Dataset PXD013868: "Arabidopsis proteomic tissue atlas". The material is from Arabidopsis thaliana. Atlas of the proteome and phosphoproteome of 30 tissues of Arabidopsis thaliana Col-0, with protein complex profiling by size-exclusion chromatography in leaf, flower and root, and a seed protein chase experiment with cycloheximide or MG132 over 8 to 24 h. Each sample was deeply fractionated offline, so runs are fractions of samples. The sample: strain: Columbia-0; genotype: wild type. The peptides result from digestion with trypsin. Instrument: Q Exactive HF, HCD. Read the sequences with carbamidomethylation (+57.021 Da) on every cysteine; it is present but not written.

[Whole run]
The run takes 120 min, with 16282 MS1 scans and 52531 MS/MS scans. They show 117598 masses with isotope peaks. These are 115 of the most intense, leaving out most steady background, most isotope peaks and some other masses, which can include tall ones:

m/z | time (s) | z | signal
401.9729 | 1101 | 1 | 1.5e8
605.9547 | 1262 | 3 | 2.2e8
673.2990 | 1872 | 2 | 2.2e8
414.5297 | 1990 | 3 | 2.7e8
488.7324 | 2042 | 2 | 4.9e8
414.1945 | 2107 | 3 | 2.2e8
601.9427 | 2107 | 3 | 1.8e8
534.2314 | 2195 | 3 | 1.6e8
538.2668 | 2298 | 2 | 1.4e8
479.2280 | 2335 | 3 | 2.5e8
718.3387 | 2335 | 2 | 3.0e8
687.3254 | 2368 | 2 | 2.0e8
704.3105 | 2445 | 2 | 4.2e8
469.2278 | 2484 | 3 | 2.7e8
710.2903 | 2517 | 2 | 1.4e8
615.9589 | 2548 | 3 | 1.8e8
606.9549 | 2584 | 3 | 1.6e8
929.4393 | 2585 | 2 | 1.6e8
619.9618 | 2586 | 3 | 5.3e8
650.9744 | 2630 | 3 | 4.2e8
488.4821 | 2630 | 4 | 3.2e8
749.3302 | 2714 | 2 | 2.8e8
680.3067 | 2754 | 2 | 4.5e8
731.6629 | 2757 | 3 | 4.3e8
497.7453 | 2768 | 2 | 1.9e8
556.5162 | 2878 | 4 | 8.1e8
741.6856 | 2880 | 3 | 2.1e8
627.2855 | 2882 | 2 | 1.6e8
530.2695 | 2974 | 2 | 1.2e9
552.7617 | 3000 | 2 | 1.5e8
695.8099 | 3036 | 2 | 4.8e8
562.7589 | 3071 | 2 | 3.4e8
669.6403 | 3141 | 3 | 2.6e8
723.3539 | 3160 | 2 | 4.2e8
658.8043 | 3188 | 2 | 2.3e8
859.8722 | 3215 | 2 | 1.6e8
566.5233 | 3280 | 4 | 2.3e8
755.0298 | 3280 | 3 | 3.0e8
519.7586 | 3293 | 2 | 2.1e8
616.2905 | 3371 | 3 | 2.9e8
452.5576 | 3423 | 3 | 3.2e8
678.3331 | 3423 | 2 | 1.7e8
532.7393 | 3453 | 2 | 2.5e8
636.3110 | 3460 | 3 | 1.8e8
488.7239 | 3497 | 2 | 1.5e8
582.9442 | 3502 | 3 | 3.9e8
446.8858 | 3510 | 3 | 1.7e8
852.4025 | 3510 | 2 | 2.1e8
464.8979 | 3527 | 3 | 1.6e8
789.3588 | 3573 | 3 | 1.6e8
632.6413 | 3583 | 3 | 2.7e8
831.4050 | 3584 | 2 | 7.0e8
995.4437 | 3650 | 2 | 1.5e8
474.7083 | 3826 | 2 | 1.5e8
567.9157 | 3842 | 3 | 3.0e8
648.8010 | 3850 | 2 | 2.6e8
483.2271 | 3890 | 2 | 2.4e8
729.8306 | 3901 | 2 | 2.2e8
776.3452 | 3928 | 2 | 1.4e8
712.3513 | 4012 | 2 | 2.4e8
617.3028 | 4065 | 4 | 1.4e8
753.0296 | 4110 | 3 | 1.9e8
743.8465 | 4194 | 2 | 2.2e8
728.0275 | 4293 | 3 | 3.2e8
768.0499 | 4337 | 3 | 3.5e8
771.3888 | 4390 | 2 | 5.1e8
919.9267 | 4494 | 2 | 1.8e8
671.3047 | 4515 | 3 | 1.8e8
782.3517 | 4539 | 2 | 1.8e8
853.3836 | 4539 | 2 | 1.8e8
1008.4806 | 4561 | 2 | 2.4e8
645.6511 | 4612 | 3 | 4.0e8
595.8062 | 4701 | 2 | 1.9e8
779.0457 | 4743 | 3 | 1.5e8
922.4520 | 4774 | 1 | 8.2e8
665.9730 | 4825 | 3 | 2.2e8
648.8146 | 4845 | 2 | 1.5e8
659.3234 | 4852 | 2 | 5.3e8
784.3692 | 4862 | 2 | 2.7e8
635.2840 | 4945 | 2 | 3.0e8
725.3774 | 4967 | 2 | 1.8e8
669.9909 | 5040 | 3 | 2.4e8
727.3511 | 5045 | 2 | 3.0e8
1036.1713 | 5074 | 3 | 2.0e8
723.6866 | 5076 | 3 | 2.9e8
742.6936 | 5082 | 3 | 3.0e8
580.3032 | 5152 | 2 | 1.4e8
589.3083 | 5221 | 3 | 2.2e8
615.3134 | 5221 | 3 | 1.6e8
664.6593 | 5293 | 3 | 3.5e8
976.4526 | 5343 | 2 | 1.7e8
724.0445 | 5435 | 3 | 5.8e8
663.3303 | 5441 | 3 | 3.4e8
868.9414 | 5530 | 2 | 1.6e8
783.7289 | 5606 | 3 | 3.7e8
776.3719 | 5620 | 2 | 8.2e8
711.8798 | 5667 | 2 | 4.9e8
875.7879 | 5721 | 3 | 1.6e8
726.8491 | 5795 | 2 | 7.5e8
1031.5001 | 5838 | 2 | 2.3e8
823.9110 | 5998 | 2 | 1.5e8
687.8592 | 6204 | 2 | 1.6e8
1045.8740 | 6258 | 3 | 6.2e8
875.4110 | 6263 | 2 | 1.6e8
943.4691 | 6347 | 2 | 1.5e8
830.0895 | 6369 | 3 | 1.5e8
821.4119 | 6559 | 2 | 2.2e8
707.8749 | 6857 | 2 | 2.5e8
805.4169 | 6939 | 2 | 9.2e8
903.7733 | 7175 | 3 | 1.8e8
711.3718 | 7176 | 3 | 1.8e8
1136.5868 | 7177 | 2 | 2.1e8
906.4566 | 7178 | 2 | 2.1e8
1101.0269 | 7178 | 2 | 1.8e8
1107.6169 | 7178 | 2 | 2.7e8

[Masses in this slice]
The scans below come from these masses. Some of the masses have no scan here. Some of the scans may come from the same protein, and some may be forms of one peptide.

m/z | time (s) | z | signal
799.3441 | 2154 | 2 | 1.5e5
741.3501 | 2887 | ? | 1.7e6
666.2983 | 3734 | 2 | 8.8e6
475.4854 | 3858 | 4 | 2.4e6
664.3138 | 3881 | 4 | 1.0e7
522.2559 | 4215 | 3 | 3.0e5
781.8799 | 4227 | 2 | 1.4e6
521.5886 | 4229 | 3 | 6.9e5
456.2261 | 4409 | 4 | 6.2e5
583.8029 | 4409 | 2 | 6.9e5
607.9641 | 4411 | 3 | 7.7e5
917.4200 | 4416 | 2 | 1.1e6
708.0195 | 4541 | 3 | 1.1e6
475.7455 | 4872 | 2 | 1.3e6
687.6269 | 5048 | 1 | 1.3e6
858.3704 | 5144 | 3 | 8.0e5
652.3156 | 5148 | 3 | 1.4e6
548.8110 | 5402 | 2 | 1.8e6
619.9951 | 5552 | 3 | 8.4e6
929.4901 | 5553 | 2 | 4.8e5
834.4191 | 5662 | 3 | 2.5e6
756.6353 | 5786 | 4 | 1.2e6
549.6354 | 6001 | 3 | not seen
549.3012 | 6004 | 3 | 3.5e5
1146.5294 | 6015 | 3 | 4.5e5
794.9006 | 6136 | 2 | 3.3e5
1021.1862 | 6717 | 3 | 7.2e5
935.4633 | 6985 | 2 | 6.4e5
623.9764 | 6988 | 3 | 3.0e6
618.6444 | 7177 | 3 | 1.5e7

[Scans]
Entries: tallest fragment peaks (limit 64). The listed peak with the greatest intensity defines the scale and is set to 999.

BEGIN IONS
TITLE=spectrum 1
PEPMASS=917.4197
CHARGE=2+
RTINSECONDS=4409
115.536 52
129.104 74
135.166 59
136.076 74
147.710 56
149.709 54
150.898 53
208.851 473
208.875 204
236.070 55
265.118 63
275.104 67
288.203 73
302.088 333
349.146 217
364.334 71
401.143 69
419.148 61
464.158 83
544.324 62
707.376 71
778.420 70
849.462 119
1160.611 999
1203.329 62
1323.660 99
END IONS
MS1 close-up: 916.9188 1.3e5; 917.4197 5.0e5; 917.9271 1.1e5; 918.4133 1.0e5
Hits:
1) EYGCYPDVAAYNAAIR at M+1 (prob. 90%)
Source protein: Putative pentatricopeptide repeat-containing protein At1g02420 (At1g02420, Q9FZ19)
Peak assignments: 136.076: immonium Y, 265.118: a2, 275.104: b2-H2O, 288.203: y2, 544.324: y5, 707.376: y6, 778.420: y7, 849.462: y8, 1160.611: y11, 1323.660: y12

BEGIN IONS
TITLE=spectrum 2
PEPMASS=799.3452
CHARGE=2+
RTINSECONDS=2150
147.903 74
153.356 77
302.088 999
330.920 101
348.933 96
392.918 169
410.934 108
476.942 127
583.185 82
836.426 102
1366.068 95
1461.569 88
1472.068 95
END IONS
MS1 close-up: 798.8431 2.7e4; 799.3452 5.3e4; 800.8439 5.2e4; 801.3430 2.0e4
Hits:
1) EQDQCTM(+15.99)SLDLNK (prob. 60%)
2) something else (prob. 40%)
Source protein: Histone-lysine N-methyltransferase MEDEA (MEA, O65312), if the peptide is right
Peak assignments: 836.426: y7

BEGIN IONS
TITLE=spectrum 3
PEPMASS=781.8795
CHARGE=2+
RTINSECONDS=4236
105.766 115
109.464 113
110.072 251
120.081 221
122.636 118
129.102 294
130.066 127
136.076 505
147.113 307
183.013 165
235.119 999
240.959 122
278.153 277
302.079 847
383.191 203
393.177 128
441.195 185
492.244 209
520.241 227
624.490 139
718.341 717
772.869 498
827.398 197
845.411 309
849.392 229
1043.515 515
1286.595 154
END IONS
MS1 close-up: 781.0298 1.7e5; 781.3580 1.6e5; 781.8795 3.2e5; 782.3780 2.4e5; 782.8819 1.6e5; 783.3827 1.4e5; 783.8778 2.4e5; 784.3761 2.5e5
Hits:
1) HPDGIPLDPEVDMK (prob. 99%)
Source protein: DExH-box ATP-dependent RNA helicase DExH9 (MTR4, Q9XIF2)
Peak assignments: 110.072: immonium H, 129.102: y1-H2O, 147.113: y1, 235.119: b2, 278.153: y2, 383.191: int. PDGI, 393.177: y3, 441.195: int. DPEV, 492.244: y4, 718.341: y6, 772.869: precursor-H2O²⁺, 827.398: b8-H2O, 845.411: b8, 1043.515: y9

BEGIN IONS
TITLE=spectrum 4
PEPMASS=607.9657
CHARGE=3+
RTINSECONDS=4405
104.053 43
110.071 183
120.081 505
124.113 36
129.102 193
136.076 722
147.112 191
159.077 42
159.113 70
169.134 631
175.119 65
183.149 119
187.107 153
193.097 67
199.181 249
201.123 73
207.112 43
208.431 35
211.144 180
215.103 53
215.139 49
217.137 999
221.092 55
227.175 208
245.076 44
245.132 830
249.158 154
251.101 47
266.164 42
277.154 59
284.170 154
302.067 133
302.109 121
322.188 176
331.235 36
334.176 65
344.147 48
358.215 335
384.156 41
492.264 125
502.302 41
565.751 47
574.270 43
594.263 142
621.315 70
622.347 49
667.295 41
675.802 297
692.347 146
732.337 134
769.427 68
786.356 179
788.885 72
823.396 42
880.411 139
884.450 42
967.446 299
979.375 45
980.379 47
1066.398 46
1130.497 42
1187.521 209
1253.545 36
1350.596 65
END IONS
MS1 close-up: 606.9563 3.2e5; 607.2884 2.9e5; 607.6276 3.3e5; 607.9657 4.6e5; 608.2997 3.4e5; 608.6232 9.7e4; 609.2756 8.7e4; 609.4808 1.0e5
Hits:
1) IMLLYGYSGMAEHAHK at M+1 (prob. 99%)
Source protein: Pentatricopeptide repeat-containing protein At3g13150 (At3g13150, Q9LK58)
Peak assignments: 104.053: immonium M, 110.071: immonium H, 129.102: y1-H2O, 136.076: immonium Y, 147.112: y1, 193.097: int. YG-CO, 199.181: int. LL-CO, 217.137: a2, 221.092: int. YG, 227.175: int. LL, 245.132: b2, 249.158: int. LY-CO, 251.101: int. YS, 277.154: int. LY, 284.170: y2, 334.176: int. LYG, 358.215: b3, 384.156: int. YGY, 492.264: y4, 565.751: y10²⁺, 594.263: y11²⁺, 621.315: y5, 667.295: y12-NH3²⁺, 675.802: y12²⁺, 692.347: y6, 732.337: y13²⁺, 788.885: y14²⁺, 823.396: y7, 880.411: y8, 967.446: y9, 1130.497: y10, 1187.521: y11, 1350.596: y12

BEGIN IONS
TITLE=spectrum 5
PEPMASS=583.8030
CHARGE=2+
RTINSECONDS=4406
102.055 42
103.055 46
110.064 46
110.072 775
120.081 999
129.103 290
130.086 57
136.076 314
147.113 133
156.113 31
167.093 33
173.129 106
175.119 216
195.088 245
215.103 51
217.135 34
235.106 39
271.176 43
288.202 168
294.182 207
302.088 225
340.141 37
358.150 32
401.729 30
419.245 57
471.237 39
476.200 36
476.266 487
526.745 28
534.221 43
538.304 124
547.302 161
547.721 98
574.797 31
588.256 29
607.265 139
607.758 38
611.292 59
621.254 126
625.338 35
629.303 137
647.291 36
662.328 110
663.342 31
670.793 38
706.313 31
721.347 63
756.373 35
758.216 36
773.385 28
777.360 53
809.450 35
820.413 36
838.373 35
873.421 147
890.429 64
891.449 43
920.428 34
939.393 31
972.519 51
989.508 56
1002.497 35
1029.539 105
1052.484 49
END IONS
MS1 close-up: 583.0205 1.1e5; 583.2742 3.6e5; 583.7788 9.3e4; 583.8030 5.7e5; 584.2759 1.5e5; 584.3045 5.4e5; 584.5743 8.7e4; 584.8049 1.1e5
Hits:
1) HGYLASPFFK (prob. 99%)
Source protein: Histone deacetylase 15 (HDA15, Q8GXJ1)
Peak assignments: 110.072: immonium H, 120.081: immonium F, 129.103: y1-H2O, 130.086: y1-NH3, 136.076: immonium Y, 147.113: y1, 167.093: a2, 195.088: b2, 294.182: y2, 340.141: b3-H2O, 358.150: b3, 471.237: b4, 538.304: y4, 574.797: precursor-H2O²⁺, 611.292: b6-H2O, 625.338: y5, 629.303: b6, 809.450: y7, 873.421: b8, 972.519: y8, 1002.497: b9-H2O, 1029.539: y9

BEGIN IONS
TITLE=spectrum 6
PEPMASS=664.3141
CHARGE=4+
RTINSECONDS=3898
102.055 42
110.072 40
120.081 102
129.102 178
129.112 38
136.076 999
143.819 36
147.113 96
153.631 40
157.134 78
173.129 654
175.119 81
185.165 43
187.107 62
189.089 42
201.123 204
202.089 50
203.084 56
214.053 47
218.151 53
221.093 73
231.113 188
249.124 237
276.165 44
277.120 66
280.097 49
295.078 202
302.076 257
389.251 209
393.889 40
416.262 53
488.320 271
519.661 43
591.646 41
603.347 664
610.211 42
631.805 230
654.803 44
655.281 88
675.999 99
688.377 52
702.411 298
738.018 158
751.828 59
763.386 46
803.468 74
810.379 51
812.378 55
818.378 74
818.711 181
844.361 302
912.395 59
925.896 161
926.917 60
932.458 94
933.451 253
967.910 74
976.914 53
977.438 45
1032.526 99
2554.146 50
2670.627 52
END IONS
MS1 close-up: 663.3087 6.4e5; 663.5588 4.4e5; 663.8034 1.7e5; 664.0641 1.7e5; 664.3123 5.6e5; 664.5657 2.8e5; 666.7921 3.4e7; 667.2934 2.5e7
Hits:
1) SLSEDDDSRRPEDANYTVDVLTR at M+1 (prob. 90%)
Source protein: DExH-box ATP-dependent RNA helicase DExH9 (MTR4, Q9XIF2)
Peak assignments: 102.055: immonium E, 129.112: immonium R, 136.076: immonium Y, 173.129: a2, 175.119: y1, 201.123: b2, 276.165: y2, 389.251: y3, 488.320: y4, 603.347: y5, 702.411: y6, 751.828: b13²⁺, 803.468: y7, 818.378: y21³⁺, 818.711: y21³⁺ iso1, 844.361: b15²⁺, 925.896: b16²⁺, 967.910: b17-NH3²⁺

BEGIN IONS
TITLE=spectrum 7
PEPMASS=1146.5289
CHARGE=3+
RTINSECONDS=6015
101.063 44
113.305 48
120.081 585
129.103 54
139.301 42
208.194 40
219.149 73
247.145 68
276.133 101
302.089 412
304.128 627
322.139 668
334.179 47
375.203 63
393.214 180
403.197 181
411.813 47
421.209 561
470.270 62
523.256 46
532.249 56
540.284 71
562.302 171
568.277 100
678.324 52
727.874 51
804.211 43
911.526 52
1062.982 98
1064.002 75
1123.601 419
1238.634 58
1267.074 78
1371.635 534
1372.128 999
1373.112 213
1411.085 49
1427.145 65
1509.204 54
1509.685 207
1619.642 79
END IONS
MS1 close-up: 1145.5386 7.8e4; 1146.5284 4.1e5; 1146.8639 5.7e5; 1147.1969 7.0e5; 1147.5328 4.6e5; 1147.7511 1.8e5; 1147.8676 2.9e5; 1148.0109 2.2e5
Hits:
1) SSFVFQPLDEYPTSSGGGPMDDPDVWRPPTR (prob. 90%)
Source protein: Katanin p60 ATPase-containing subunit A1 (AAA1, Q9SEX2)
Peak assignments: 120.081: immonium F, 219.149: int. FV-CO, 247.145: int. FV, 276.133: int. FQ, 304.128: b3-H2O, 322.139: b3, 334.179: int. SFV, 375.203: int. VFQ, 393.214: a4, 403.197: b4-H2O, 421.209: b4, 470.270: y4, 540.284: a5, 562.302: y9²⁺, 568.277: b5, 678.324: b6-H2O, 911.526: y7, 1062.982: y20²⁺, 1123.601: y9, 1238.634: y10, 1371.635: y25²⁺, 1372.128: y25²⁺ iso1, 1427.145: y26-NH3²⁺, 1509.204: y27²⁺

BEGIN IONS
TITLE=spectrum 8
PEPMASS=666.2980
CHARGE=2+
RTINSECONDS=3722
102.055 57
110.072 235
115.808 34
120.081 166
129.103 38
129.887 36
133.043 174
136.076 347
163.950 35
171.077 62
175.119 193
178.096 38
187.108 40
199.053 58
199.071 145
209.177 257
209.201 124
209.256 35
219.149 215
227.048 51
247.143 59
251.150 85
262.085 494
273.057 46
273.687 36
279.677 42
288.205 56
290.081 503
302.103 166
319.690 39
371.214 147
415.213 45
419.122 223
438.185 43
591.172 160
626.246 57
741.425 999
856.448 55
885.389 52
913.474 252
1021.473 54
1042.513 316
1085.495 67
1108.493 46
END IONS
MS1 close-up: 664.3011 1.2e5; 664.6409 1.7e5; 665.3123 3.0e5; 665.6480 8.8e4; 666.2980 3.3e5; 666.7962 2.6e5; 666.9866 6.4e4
Hits:
1) CEEGDPENLLR (prob. 99%)
Source protein: DExH-box ATP-dependent RNA helicase DExH9 (MTR4, Q9XIF2)
Peak assignments: 102.055: immonium E, 133.043: a1, 175.119: y1, 262.085: a2, 288.205: y2, 290.081: b2, 371.214: y6²⁺, 419.122: b3, 591.172: b5, 741.425: y6, 856.448: y7, 913.474: y8, 1042.513: y9

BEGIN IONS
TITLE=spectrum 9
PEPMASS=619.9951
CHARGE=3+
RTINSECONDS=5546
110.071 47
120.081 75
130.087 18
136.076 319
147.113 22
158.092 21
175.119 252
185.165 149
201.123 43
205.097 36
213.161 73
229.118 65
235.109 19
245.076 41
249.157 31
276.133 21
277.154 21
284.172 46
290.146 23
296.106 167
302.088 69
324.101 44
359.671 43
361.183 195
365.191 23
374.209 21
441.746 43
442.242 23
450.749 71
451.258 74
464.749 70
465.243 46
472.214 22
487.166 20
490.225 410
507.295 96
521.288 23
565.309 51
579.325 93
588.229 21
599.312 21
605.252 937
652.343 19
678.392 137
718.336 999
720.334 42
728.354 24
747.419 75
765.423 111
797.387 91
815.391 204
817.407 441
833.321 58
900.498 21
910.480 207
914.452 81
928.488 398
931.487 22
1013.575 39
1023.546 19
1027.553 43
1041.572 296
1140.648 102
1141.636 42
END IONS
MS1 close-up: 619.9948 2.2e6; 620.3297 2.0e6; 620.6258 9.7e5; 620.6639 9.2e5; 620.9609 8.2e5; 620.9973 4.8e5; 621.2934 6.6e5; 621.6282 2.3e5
Hits:
1) ISLHQVSYLVLDEADR (prob. 99%)
Source protein: DEAD-box ATP-dependent RNA helicase 46 (RH46, Q9LYJ9)
Peak assignments: 110.071: immonium H, 136.076: immonium Y, 158.092: y1-NH3, 175.119: y1, 185.165: int. LV-CO, 201.123: b2, 213.161: int. LV, 229.118: int. LD, 245.076: int. DE, 249.157: int. YL-CO, 277.154: int. YL, 290.146: y2, 359.671: y6²⁺, 361.183: y3, 365.191: int. HQV, 374.209: b7-H2O²⁺, 464.749: b8²⁺, 472.214: y4-H2O, 490.225: y4, 521.288: b9²⁺, 579.325: b5, 588.229: y5-NH3, 605.252: y5, 678.392: b6, 718.336: y6, 747.419: b7-H2O, 765.423: b7, 817.407: y7, 900.498: a8, 910.480: b8-H2O, 928.488: b8, 1013.575: a9, 1041.572: b9, 1140.648: b10
Further peaks fit a co-eluting peptide: CYYAFGALVSEDLSHK/3 at m/z 620.63, with 147.113: y1, 284.172: y2, 324.101: b2, 487.166: b3, 599.312: y5, 728.354: y6, 815.391: y7, 914.452: y8

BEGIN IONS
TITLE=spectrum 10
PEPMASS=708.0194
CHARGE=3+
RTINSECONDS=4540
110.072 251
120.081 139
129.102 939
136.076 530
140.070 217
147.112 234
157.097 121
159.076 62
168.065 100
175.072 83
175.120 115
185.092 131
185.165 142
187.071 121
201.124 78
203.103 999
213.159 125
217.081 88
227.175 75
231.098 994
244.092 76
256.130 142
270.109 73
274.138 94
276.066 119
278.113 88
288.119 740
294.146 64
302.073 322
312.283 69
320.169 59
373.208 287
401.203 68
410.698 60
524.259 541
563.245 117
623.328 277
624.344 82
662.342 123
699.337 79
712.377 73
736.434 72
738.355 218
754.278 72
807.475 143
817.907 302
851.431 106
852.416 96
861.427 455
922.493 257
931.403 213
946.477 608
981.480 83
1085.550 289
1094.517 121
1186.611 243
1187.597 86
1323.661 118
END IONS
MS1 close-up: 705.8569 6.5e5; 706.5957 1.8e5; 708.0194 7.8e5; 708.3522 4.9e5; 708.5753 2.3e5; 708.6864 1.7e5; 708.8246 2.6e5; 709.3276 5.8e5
Hits:
1) TEGISPDVHTYN(+0.98)ALITAYR (prob. 99%)
Source protein: Pentatricopeptide repeat-containing protein At3g13150 (At3g13150, Q9LK58)
Peak assignments: 110.072: immonium H, 136.076: immonium Y, 157.097: int. SP-CO, 159.076: int. EG-CO, 175.120: y1, 185.092: int. SP, 187.071: int. EG, 201.124: int. IS, 203.103: a2, 227.175: int. LI, 231.098: b2, 270.109: b3-H2O, 288.119: b3, 320.169: y2-H2O, 373.208: a4, 401.203: b4, 662.342: y11²⁺, 736.434: y6, 807.475: y7, 817.907: y14²⁺, 852.416: y15-H2O²⁺, 861.427: y15²⁺, 922.493: y8, 946.477: y17²⁺, 1085.550: y9, 1186.611: y10, 1323.661: y11

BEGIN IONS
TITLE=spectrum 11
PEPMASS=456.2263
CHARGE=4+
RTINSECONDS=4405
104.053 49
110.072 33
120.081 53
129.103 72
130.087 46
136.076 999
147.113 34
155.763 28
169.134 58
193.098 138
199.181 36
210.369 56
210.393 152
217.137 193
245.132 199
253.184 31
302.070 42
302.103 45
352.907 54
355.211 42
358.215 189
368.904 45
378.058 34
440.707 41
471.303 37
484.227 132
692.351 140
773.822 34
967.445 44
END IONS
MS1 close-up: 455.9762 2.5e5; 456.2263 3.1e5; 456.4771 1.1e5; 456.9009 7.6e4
Hits:
1) IMLLYGYSGMAEHAHK at M+1 (prob. 99%)
Source protein: Pentatricopeptide repeat-containing protein At3g13150 (At3g13150, Q9LK58)
Peak assignments: 104.053: immonium M, 110.072: immonium H, 129.103: y1-H2O, 130.087: y1-NH3, 136.076: immonium Y, 147.113: y1, 217.137: a2, 245.132: b2, 355.211: y3, 358.215: b3, 440.707: y8²⁺, 471.303: b4, 484.227: y9²⁺, 692.351: y6, 967.445: y9

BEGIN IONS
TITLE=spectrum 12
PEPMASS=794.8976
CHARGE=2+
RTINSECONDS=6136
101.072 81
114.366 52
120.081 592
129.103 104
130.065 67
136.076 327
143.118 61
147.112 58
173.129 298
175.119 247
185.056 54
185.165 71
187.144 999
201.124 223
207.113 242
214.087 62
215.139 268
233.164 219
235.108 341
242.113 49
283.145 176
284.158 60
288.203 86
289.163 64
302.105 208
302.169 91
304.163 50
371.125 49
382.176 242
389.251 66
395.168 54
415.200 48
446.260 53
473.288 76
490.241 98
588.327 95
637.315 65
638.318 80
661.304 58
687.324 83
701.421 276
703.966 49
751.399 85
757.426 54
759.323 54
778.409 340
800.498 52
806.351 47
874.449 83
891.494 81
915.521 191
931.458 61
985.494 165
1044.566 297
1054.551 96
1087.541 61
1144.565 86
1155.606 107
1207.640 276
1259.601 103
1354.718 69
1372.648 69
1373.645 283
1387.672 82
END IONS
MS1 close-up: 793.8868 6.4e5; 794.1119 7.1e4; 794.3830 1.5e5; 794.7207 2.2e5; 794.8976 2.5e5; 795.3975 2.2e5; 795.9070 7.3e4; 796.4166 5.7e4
Hits:
1) AYFYEDVLQATIR (prob. 90%)
Source protein: Adenylate kinase 5, chloroplastic (At5g35170, Q8VYL1)
Peak assignments: 101.072: immonium Q, 120.081: immonium F, 136.076: immonium Y, 175.119: y1, 207.113: a2, 235.108: b2, 288.203: y2, 382.176: b3, 389.251: y3, 701.421: y6, 800.498: y7, 915.521: y8, 1044.566: y9, 1207.640: y10, 1354.718: y11

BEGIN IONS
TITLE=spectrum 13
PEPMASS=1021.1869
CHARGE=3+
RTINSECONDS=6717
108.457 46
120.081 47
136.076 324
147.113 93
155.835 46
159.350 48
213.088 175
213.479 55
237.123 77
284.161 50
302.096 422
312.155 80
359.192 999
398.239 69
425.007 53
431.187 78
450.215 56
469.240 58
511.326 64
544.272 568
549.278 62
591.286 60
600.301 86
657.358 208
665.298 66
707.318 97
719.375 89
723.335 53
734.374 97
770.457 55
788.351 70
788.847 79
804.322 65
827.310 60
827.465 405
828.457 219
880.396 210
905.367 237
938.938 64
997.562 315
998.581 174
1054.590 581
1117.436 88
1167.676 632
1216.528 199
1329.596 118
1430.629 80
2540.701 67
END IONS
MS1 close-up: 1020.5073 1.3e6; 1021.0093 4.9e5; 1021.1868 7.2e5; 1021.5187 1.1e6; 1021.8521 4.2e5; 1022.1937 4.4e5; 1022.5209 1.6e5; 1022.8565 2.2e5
Hits:
1) MREEEETPDVITYTTVIGGLGLIGQPDK (prob. 99%)
Source protein: Putative pentatricopeptide repeat-containing protein At1g02420 (At1g02420, Q9FZ19)
Peak assignments: 136.076: immonium Y, 147.113: y1, 213.088: int. PD, 312.155: int. PDV, 359.192: y3, 469.240: y4-H2O, 544.272: y5, 657.358: y6, 665.298: b11²⁺, 707.318: b12-NH3²⁺, 788.351: b13-H2O²⁺, 788.847: b13-NH3²⁺, 804.322: b6, 827.465: y8, 905.367: b7, 938.938: b16-H2O²⁺, 997.562: y10, 1054.590: y11, 1117.436: b9, 1167.676: y12, 1216.528: b10, 1329.596: b11, 1430.629: b12

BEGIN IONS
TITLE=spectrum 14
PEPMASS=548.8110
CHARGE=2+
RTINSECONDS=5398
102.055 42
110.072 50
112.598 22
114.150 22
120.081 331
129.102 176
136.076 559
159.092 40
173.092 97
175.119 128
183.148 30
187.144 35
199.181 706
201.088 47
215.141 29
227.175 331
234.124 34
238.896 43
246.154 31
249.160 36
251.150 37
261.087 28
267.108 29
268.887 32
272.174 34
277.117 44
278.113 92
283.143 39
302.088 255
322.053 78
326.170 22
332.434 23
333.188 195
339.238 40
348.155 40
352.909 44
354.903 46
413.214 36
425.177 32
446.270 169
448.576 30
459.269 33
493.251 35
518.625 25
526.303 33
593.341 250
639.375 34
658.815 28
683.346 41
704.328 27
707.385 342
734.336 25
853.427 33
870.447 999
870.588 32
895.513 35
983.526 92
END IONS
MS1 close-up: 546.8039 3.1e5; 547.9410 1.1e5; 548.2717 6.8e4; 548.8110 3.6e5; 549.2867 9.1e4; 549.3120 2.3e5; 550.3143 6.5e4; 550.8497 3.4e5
Hits:
1) LLYNFLSAR (prob. 99%)
Source protein: Histone deacetylase 15 (HDA15, Q8GXJ1)
Peak assignments: 120.081: immonium F, 136.076: immonium Y, 175.119: y1, 199.181: a2, 227.175: b2, 246.154: y2, 278.113: int. YN, 333.188: y3, 446.270: y4, 593.341: y5, 707.385: y6, 853.427: y7-NH3, 870.447: y7, 983.526: y8

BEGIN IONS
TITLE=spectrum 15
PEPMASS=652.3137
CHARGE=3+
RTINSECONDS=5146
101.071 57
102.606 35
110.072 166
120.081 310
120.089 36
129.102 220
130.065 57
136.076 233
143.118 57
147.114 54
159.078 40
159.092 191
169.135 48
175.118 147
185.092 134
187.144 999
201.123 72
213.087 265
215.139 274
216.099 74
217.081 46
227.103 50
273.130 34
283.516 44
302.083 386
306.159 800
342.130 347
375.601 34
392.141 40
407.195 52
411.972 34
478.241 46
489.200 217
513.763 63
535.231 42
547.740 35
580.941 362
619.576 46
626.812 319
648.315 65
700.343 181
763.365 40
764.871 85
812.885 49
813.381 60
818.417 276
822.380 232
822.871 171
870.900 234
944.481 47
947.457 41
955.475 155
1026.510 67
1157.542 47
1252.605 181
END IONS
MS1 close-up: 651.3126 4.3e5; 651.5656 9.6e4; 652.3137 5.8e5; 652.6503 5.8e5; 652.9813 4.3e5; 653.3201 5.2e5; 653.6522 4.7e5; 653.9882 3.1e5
Hits:
1) TLPDEFPEAHGLINDMR (prob. 99%)
Source protein: Aspartate--tRNA ligase, chloroplastic/mitochondrial (At4g33760, F4JJT9)
Peak assignments: 110.072: immonium H, 120.081: immonium F, 175.118: y1, 185.092: int. PD-CO, 187.144: a2, 213.087: int. PD, 215.139: b2, 227.103: int. PE, 306.159: y2, 342.130: int. PDE, 478.241: y8²⁺, 489.200: int. PDEF, 513.763: y9²⁺, 535.231: y4, 580.941: y15³⁺, 626.812: y11²⁺, 648.315: y5, 700.343: y12²⁺, 764.871: y13²⁺, 813.381: y14-H2O²⁺, 818.417: y7, 822.380: y14²⁺, 870.900: y15²⁺, 955.475: y8, 1026.510: y9, 1252.605: y11

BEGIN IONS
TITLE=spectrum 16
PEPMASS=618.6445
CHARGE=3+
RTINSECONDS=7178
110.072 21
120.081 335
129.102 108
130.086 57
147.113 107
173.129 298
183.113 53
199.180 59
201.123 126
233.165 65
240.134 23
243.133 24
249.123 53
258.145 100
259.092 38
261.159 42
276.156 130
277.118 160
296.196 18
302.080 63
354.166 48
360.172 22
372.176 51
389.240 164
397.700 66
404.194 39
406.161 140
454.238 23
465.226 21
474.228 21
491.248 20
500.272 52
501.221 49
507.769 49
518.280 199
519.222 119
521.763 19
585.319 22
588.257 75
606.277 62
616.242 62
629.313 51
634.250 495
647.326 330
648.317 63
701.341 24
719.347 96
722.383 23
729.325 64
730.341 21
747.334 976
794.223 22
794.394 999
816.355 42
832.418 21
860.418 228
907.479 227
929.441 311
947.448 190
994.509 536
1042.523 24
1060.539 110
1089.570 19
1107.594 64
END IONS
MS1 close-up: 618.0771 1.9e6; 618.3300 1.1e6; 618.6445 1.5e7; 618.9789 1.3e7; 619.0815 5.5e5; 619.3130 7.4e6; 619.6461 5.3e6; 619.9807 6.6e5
Hits:
1) KGSMDDILSIFEELEK (prob. 99%)
Source protein: Pentatricopeptide repeat-containing protein At3g13150 (At3g13150, Q9LK58)
Peak assignments: 120.081: immonium F, 129.102: y1-H2O, 130.086: y1-NH3, 147.113: y1, 173.129: int. LS-CO, 183.113: int. LS-H2O, 201.123: int. LS, 233.165: int. IF-CO, 243.133: int. EL, 249.123: int. FE-CO, 258.145: y2-H2O, 259.092: int. EE, 261.159: int. IF, 276.156: y2, 277.118: int. FE, 354.166: int. EEL-H2O, 372.176: int. EEL, 389.240: y3, 397.700: y6²⁺, 404.194: b4, 406.161: int. FEE, 454.238: y7²⁺, 465.226: b9-H2O²⁺, 474.228: b9²⁺, 500.272: y4-H2O, 501.221: int. EELE, 518.280: y4, 519.222: b5, 521.763: b10-H2O²⁺, 616.242: b6-H2O, 629.313: y5-H2O, 634.250: b6, 647.326: y5, 729.325: b7-H2O, 747.334: b7, 794.394: y6, 832.418: a8, 860.418: b8, 907.479: y7, 929.441: b9-H2O, 947.448: b9, 994.509: y8, 1042.523: b10-H2O, 1060.539: b10, 1107.594: y9

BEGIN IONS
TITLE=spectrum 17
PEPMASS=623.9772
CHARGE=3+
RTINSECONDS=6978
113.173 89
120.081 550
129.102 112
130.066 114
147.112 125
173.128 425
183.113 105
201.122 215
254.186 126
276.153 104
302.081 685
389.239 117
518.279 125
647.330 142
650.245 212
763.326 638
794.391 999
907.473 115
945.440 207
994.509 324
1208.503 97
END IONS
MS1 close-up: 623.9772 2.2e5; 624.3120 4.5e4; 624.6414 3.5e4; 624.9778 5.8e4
Against scan 16, the neutral mass is about 16.00 Da heavier. Shared peaks include that scan's y1, y2, y3, y4, y5, y6, y7 and y8. Moved by the same mass: that scan's b6 to 650.245, b7 to 763.326.
Hits:
1) KGSM(+15.99)DDILSIFEELEK (prob. 99%)
Source protein: Pentatricopeptide repeat-containing protein At3g13150 (At3g13150, Q9LK58)
Peak assignments: 120.081: immonium F, 129.102: y1-H2O, 130.066: y2-NH3²⁺, 147.112: y1, 173.128: int. LS-CO, 183.113: int. LS-H2O, 201.122: int. LS, 276.153: y2, 389.239: y3, 518.279: y4, 647.330: y5, 650.245: b6, 763.326: b7, 794.391: y6, 907.473: y7, 945.440: b9-H2O, 994.509: y8

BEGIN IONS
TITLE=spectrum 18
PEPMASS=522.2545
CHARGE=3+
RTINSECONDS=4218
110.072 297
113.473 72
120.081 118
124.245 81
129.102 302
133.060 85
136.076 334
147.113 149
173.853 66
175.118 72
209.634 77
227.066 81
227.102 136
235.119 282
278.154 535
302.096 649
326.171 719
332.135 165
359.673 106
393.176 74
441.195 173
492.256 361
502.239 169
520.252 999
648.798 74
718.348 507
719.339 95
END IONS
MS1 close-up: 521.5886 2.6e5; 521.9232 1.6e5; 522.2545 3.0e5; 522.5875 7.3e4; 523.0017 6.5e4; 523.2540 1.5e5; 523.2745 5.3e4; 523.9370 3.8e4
Hits:
1) HPDGIPLDPEVDMK at M+2 (prob. 99%)
Source protein: DExH-box ATP-dependent RNA helicase DExH9 (MTR4, Q9XIF2)
Peak assignments: 110.072: immonium H, 129.102: y1-H2O, 147.113: y1, 227.102: int. PE, 235.119: b2, 278.154: y2, 326.171: int. PLD, 332.135: b3-H2O, 359.673: y6²⁺, 393.176: y3, 492.256: y4, 502.239: b5-H2O, 520.252: b5, 718.348: y6

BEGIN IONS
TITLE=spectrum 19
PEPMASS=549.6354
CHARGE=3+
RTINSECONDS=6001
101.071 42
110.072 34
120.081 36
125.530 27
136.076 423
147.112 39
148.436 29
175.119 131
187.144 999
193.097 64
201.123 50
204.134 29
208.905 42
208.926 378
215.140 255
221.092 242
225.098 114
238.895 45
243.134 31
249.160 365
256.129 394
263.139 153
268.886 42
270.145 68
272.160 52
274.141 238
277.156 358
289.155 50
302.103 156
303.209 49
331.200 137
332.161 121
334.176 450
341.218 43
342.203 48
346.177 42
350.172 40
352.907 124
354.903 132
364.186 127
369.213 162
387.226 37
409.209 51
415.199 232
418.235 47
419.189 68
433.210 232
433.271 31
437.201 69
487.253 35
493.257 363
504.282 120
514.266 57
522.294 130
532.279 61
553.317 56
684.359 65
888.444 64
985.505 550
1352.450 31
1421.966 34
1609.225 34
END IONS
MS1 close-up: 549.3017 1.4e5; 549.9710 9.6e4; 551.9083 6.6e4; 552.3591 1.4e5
Hits:
1) TLGYLIPGFMHLQR at M+1 (prob. 99%)
Source protein: DEAD-box ATP-dependent RNA helicase 46 (RH46, Q9LYJ9)
Peak assignments: 101.071: immonium Q, 110.072: immonium H, 120.081: immonium F, 136.076: immonium Y, 175.119: y1, 187.144: a2, 215.140: b2, 272.160: b3, 334.176: y5-NH3²⁺, 493.257: y8²⁺, 553.317: y4, 684.359: y5, 888.444: y7, 985.505: y8

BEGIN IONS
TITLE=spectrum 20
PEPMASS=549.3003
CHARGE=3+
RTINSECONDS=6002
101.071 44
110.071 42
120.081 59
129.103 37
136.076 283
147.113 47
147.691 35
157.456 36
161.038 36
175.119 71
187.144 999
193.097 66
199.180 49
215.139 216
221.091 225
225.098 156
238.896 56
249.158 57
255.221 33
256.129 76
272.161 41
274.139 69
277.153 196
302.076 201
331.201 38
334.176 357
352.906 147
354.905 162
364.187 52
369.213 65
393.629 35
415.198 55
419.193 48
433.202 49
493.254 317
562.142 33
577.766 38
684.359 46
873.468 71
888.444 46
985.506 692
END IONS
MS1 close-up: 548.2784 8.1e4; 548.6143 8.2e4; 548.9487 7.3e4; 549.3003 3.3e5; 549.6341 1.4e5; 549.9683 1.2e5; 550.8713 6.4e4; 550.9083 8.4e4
Hits:
1) TLGYLIPGFMHLQR (prob. 90%)
Source protein: DEAD-box ATP-dependent RNA helicase 46 (RH46, Q9LYJ9)
Peak assignments: 101.071: immonium Q, 110.071: immonium H, 120.081: immonium F, 136.076: immonium Y, 175.119: y1, 187.144: a2, 193.097: int. GY-CO, 215.139: b2, 221.091: int. GY, 249.158: int. YL-CO, 272.161: b3, 277.153: int. YL, 334.176: int. LGY, 493.254: y8²⁺, 684.359: y5, 888.444: y7, 985.506: y8

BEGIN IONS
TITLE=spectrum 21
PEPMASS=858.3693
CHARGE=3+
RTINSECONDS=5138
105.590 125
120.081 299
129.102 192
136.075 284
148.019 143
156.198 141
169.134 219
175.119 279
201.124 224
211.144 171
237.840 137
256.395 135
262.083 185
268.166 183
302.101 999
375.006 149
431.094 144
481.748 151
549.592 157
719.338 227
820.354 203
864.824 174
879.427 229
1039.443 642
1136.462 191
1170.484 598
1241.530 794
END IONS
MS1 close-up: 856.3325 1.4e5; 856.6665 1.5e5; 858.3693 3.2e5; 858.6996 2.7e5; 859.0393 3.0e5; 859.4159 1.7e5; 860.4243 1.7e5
Hits:
1) NM(+15.99)SKDDISNDPVAMCDFEEAIR (prob. 90%)
Source protein: Katanin p60 ATPase-containing subunit A1 (AAA1, Q9SEX2)
Peak assignments: 120.081: immonium F, 175.119: y1, 201.124: int. IS, 262.083: b2, 268.166: int. PVA, 719.338: y12²⁺, 820.354: b7, 879.427: y7, 1039.443: y8, 1136.462: b10, 1170.484: y9, 1241.530: y10

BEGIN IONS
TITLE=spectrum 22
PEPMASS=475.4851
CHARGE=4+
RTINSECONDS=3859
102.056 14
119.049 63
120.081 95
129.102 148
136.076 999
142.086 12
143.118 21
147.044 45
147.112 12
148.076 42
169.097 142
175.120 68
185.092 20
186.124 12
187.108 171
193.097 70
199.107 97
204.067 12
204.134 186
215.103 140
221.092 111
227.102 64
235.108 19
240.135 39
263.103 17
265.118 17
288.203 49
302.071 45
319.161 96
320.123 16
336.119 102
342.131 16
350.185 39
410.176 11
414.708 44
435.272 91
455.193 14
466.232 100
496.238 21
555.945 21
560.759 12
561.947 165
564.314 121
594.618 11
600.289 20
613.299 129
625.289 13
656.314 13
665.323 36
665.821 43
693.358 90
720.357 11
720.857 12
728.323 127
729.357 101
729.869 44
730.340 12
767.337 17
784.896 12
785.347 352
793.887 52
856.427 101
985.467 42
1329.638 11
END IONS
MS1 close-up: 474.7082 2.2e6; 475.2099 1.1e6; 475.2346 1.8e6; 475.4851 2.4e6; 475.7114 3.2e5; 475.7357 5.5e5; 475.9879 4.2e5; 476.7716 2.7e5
Hits:
1) VDPEKTDKEYEEFLR at M+1 (prob. 99%)
Source protein: 60S ribosomal export protein NMD3 (AT9943_LOCUS6298, A0A7G2EB84)
Peak assignments: 102.056: immonium E, 120.081: immonium F, 136.076: immonium Y, 175.120: y1, 187.108: a2, 199.107: int. PE-CO, 215.103: b2, 227.102: int. PE, 288.203: y2, 342.131: int. DPE, 435.272: y3, 561.947: y13³⁺, 564.314: y4, 600.289: y14³⁺, 656.314: y10-H2O²⁺, 665.323: y10²⁺, 665.821: y10²⁺ iso1, 693.358: y5, 720.357: y11-H2O²⁺, 720.857: y11-NH3²⁺, 793.887: y12²⁺, 856.427: y6, 985.467: y7, 1329.638: y10

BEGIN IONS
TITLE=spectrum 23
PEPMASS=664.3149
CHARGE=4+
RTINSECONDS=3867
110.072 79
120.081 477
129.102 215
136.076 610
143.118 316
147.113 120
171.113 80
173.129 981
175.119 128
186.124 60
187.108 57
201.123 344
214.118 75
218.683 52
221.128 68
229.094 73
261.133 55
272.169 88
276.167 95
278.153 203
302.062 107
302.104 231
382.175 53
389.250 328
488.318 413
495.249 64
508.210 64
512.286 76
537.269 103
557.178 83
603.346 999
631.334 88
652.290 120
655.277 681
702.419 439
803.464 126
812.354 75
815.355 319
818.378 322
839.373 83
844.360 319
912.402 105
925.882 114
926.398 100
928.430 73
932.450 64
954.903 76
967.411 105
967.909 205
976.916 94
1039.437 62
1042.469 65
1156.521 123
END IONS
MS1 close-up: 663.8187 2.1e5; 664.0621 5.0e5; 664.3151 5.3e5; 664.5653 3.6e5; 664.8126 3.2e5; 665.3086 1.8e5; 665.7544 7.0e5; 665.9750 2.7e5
Hits:
1) SLSEDDDSRRPEDANYTVDVLTR at M+1 (prob. 90%)
Source protein: DExH-box ATP-dependent RNA helicase DExH9 (MTR4, Q9XIF2)
Peak assignments: 136.076: immonium Y, 173.129: a2, 175.119: y1, 186.124: y3-H2O²⁺, 201.123: b2, 276.167: y2, 389.250: y3, 488.318: y4, 603.346: y5, 702.419: y6, 803.464: y7, 818.378: y21³⁺, 844.360: b15²⁺, 967.411: b17-H2O²⁺, 967.909: b17-NH3²⁺

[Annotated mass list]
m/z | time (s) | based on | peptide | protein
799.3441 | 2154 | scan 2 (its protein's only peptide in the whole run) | EQDQCTM(+15.99)SLDLNK (uncertain) | MEA, if the peptide is right (rests on one peptide)
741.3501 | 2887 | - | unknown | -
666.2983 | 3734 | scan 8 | CEEGDPENLLR | MTR4
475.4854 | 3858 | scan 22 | VDPEKTDKEYEEFLR at M+1 | 60S ribosomal export protein NMD3 (A0A7G2EB84)
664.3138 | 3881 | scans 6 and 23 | SLSEDDDSRRPEDANYTVDVLTR at M+1 | MTR4
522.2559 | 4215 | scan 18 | HPDGIPLDPEVDMK at M+2 | MTR4
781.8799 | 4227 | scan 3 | HPDGIPLDPEVDMK | MTR4
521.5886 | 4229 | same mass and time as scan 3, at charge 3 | HPDGIPLDPEVDMK | MTR4
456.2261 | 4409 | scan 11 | IMLLYGYSGMAEHAHK at M+1 | At3g13150
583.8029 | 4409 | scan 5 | HGYLASPFFK | HDA15
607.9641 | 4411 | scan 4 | IMLLYGYSGMAEHAHK at M+1 | At3g13150
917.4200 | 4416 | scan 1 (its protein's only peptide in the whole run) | EYGCYPDVAAYNAAIR at M+1 | At1g02420 (rests on one peptide)
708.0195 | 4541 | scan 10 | TEGISPDVHTYN(+0.98)ALITAYR | At3g13150
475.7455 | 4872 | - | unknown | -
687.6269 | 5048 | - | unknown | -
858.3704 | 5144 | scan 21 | NM(+15.99)SKDDISNDPVAMCDFEEAIR | AAA1
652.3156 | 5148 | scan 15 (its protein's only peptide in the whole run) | TLPDEFPEAHGLINDMR | At4g33760 (rests on one peptide)
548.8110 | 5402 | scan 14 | LLYNFLSAR | HDA15
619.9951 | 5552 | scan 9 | ISLHQVSYLVLDEADR | RH46
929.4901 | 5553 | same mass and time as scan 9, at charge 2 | ISLHQVSYLVLDEADR | RH46
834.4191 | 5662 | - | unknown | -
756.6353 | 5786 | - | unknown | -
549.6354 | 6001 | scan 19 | TLGYLIPGFMHLQR at M+1 | RH46
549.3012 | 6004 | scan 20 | TLGYLIPGFMHLQR | RH46
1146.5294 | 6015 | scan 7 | SSFVFQPLDEYPTSSGGGPMDDPDVWRPPTR | AAA1
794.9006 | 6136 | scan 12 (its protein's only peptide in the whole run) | AYFYEDVLQATIR | At5g35170 (rests on one peptide)
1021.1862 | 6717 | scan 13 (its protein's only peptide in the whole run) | MREEEETPDVITYTTVIGGLGLIGQPDK | At1g02420 (rests on one peptide)
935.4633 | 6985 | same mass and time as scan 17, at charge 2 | KGSM(+15.99)DDILSIFEELEK | At3g13150
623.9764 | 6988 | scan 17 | KGSM(+15.99)DDILSIFEELEK | At3g13150
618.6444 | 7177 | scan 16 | KGSMDDILSIFEELEK | At3g13150

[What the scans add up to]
- Scans 1 and 13: 2 peptides of Putative pentatricopeptide repeat-containing protein At1g02420 (At1g02420, Q9FZ19). These scans cover residues 272-299 and 309-324 of its 491 residues.
- Scans 3, 6, 8, 18 and 23: 3 peptides of DExH-box ATP-dependent RNA helicase DExH9 (MTR4, Q9XIF2). These scans cover residues 510-520, 627-649 and 717-730 of its 988 residues.
- Scans 4, 10, 11, 16 and 17: 3 peptides of Pentatricopeptide repeat-containing protein At3g13150 (At3g13150, Q9LK58). These scans cover residues 128-143, 206-221 and 291-309 of its 551 residues.
- Scans 5 and 14: 2 peptides of Histone deacetylase 15 (HDA15, Q8GXJ1). These scans cover residues 120-129 and 538-546 of its 552 residues.
- Scans 7 and 21: 2 peptides of Katanin p60 ATPase-containing subunit A1 (AAA1, Q9SEX2). These scans cover residues 99-129 and 478-499 of its 523 residues.
- Scans 9, 19 and 20: 2 peptides of DEAD-box ATP-dependent RNA helicase 46 (RH46, Q9LYJ9). These scans cover residues 212-225 and 303-318 of its 645 residues.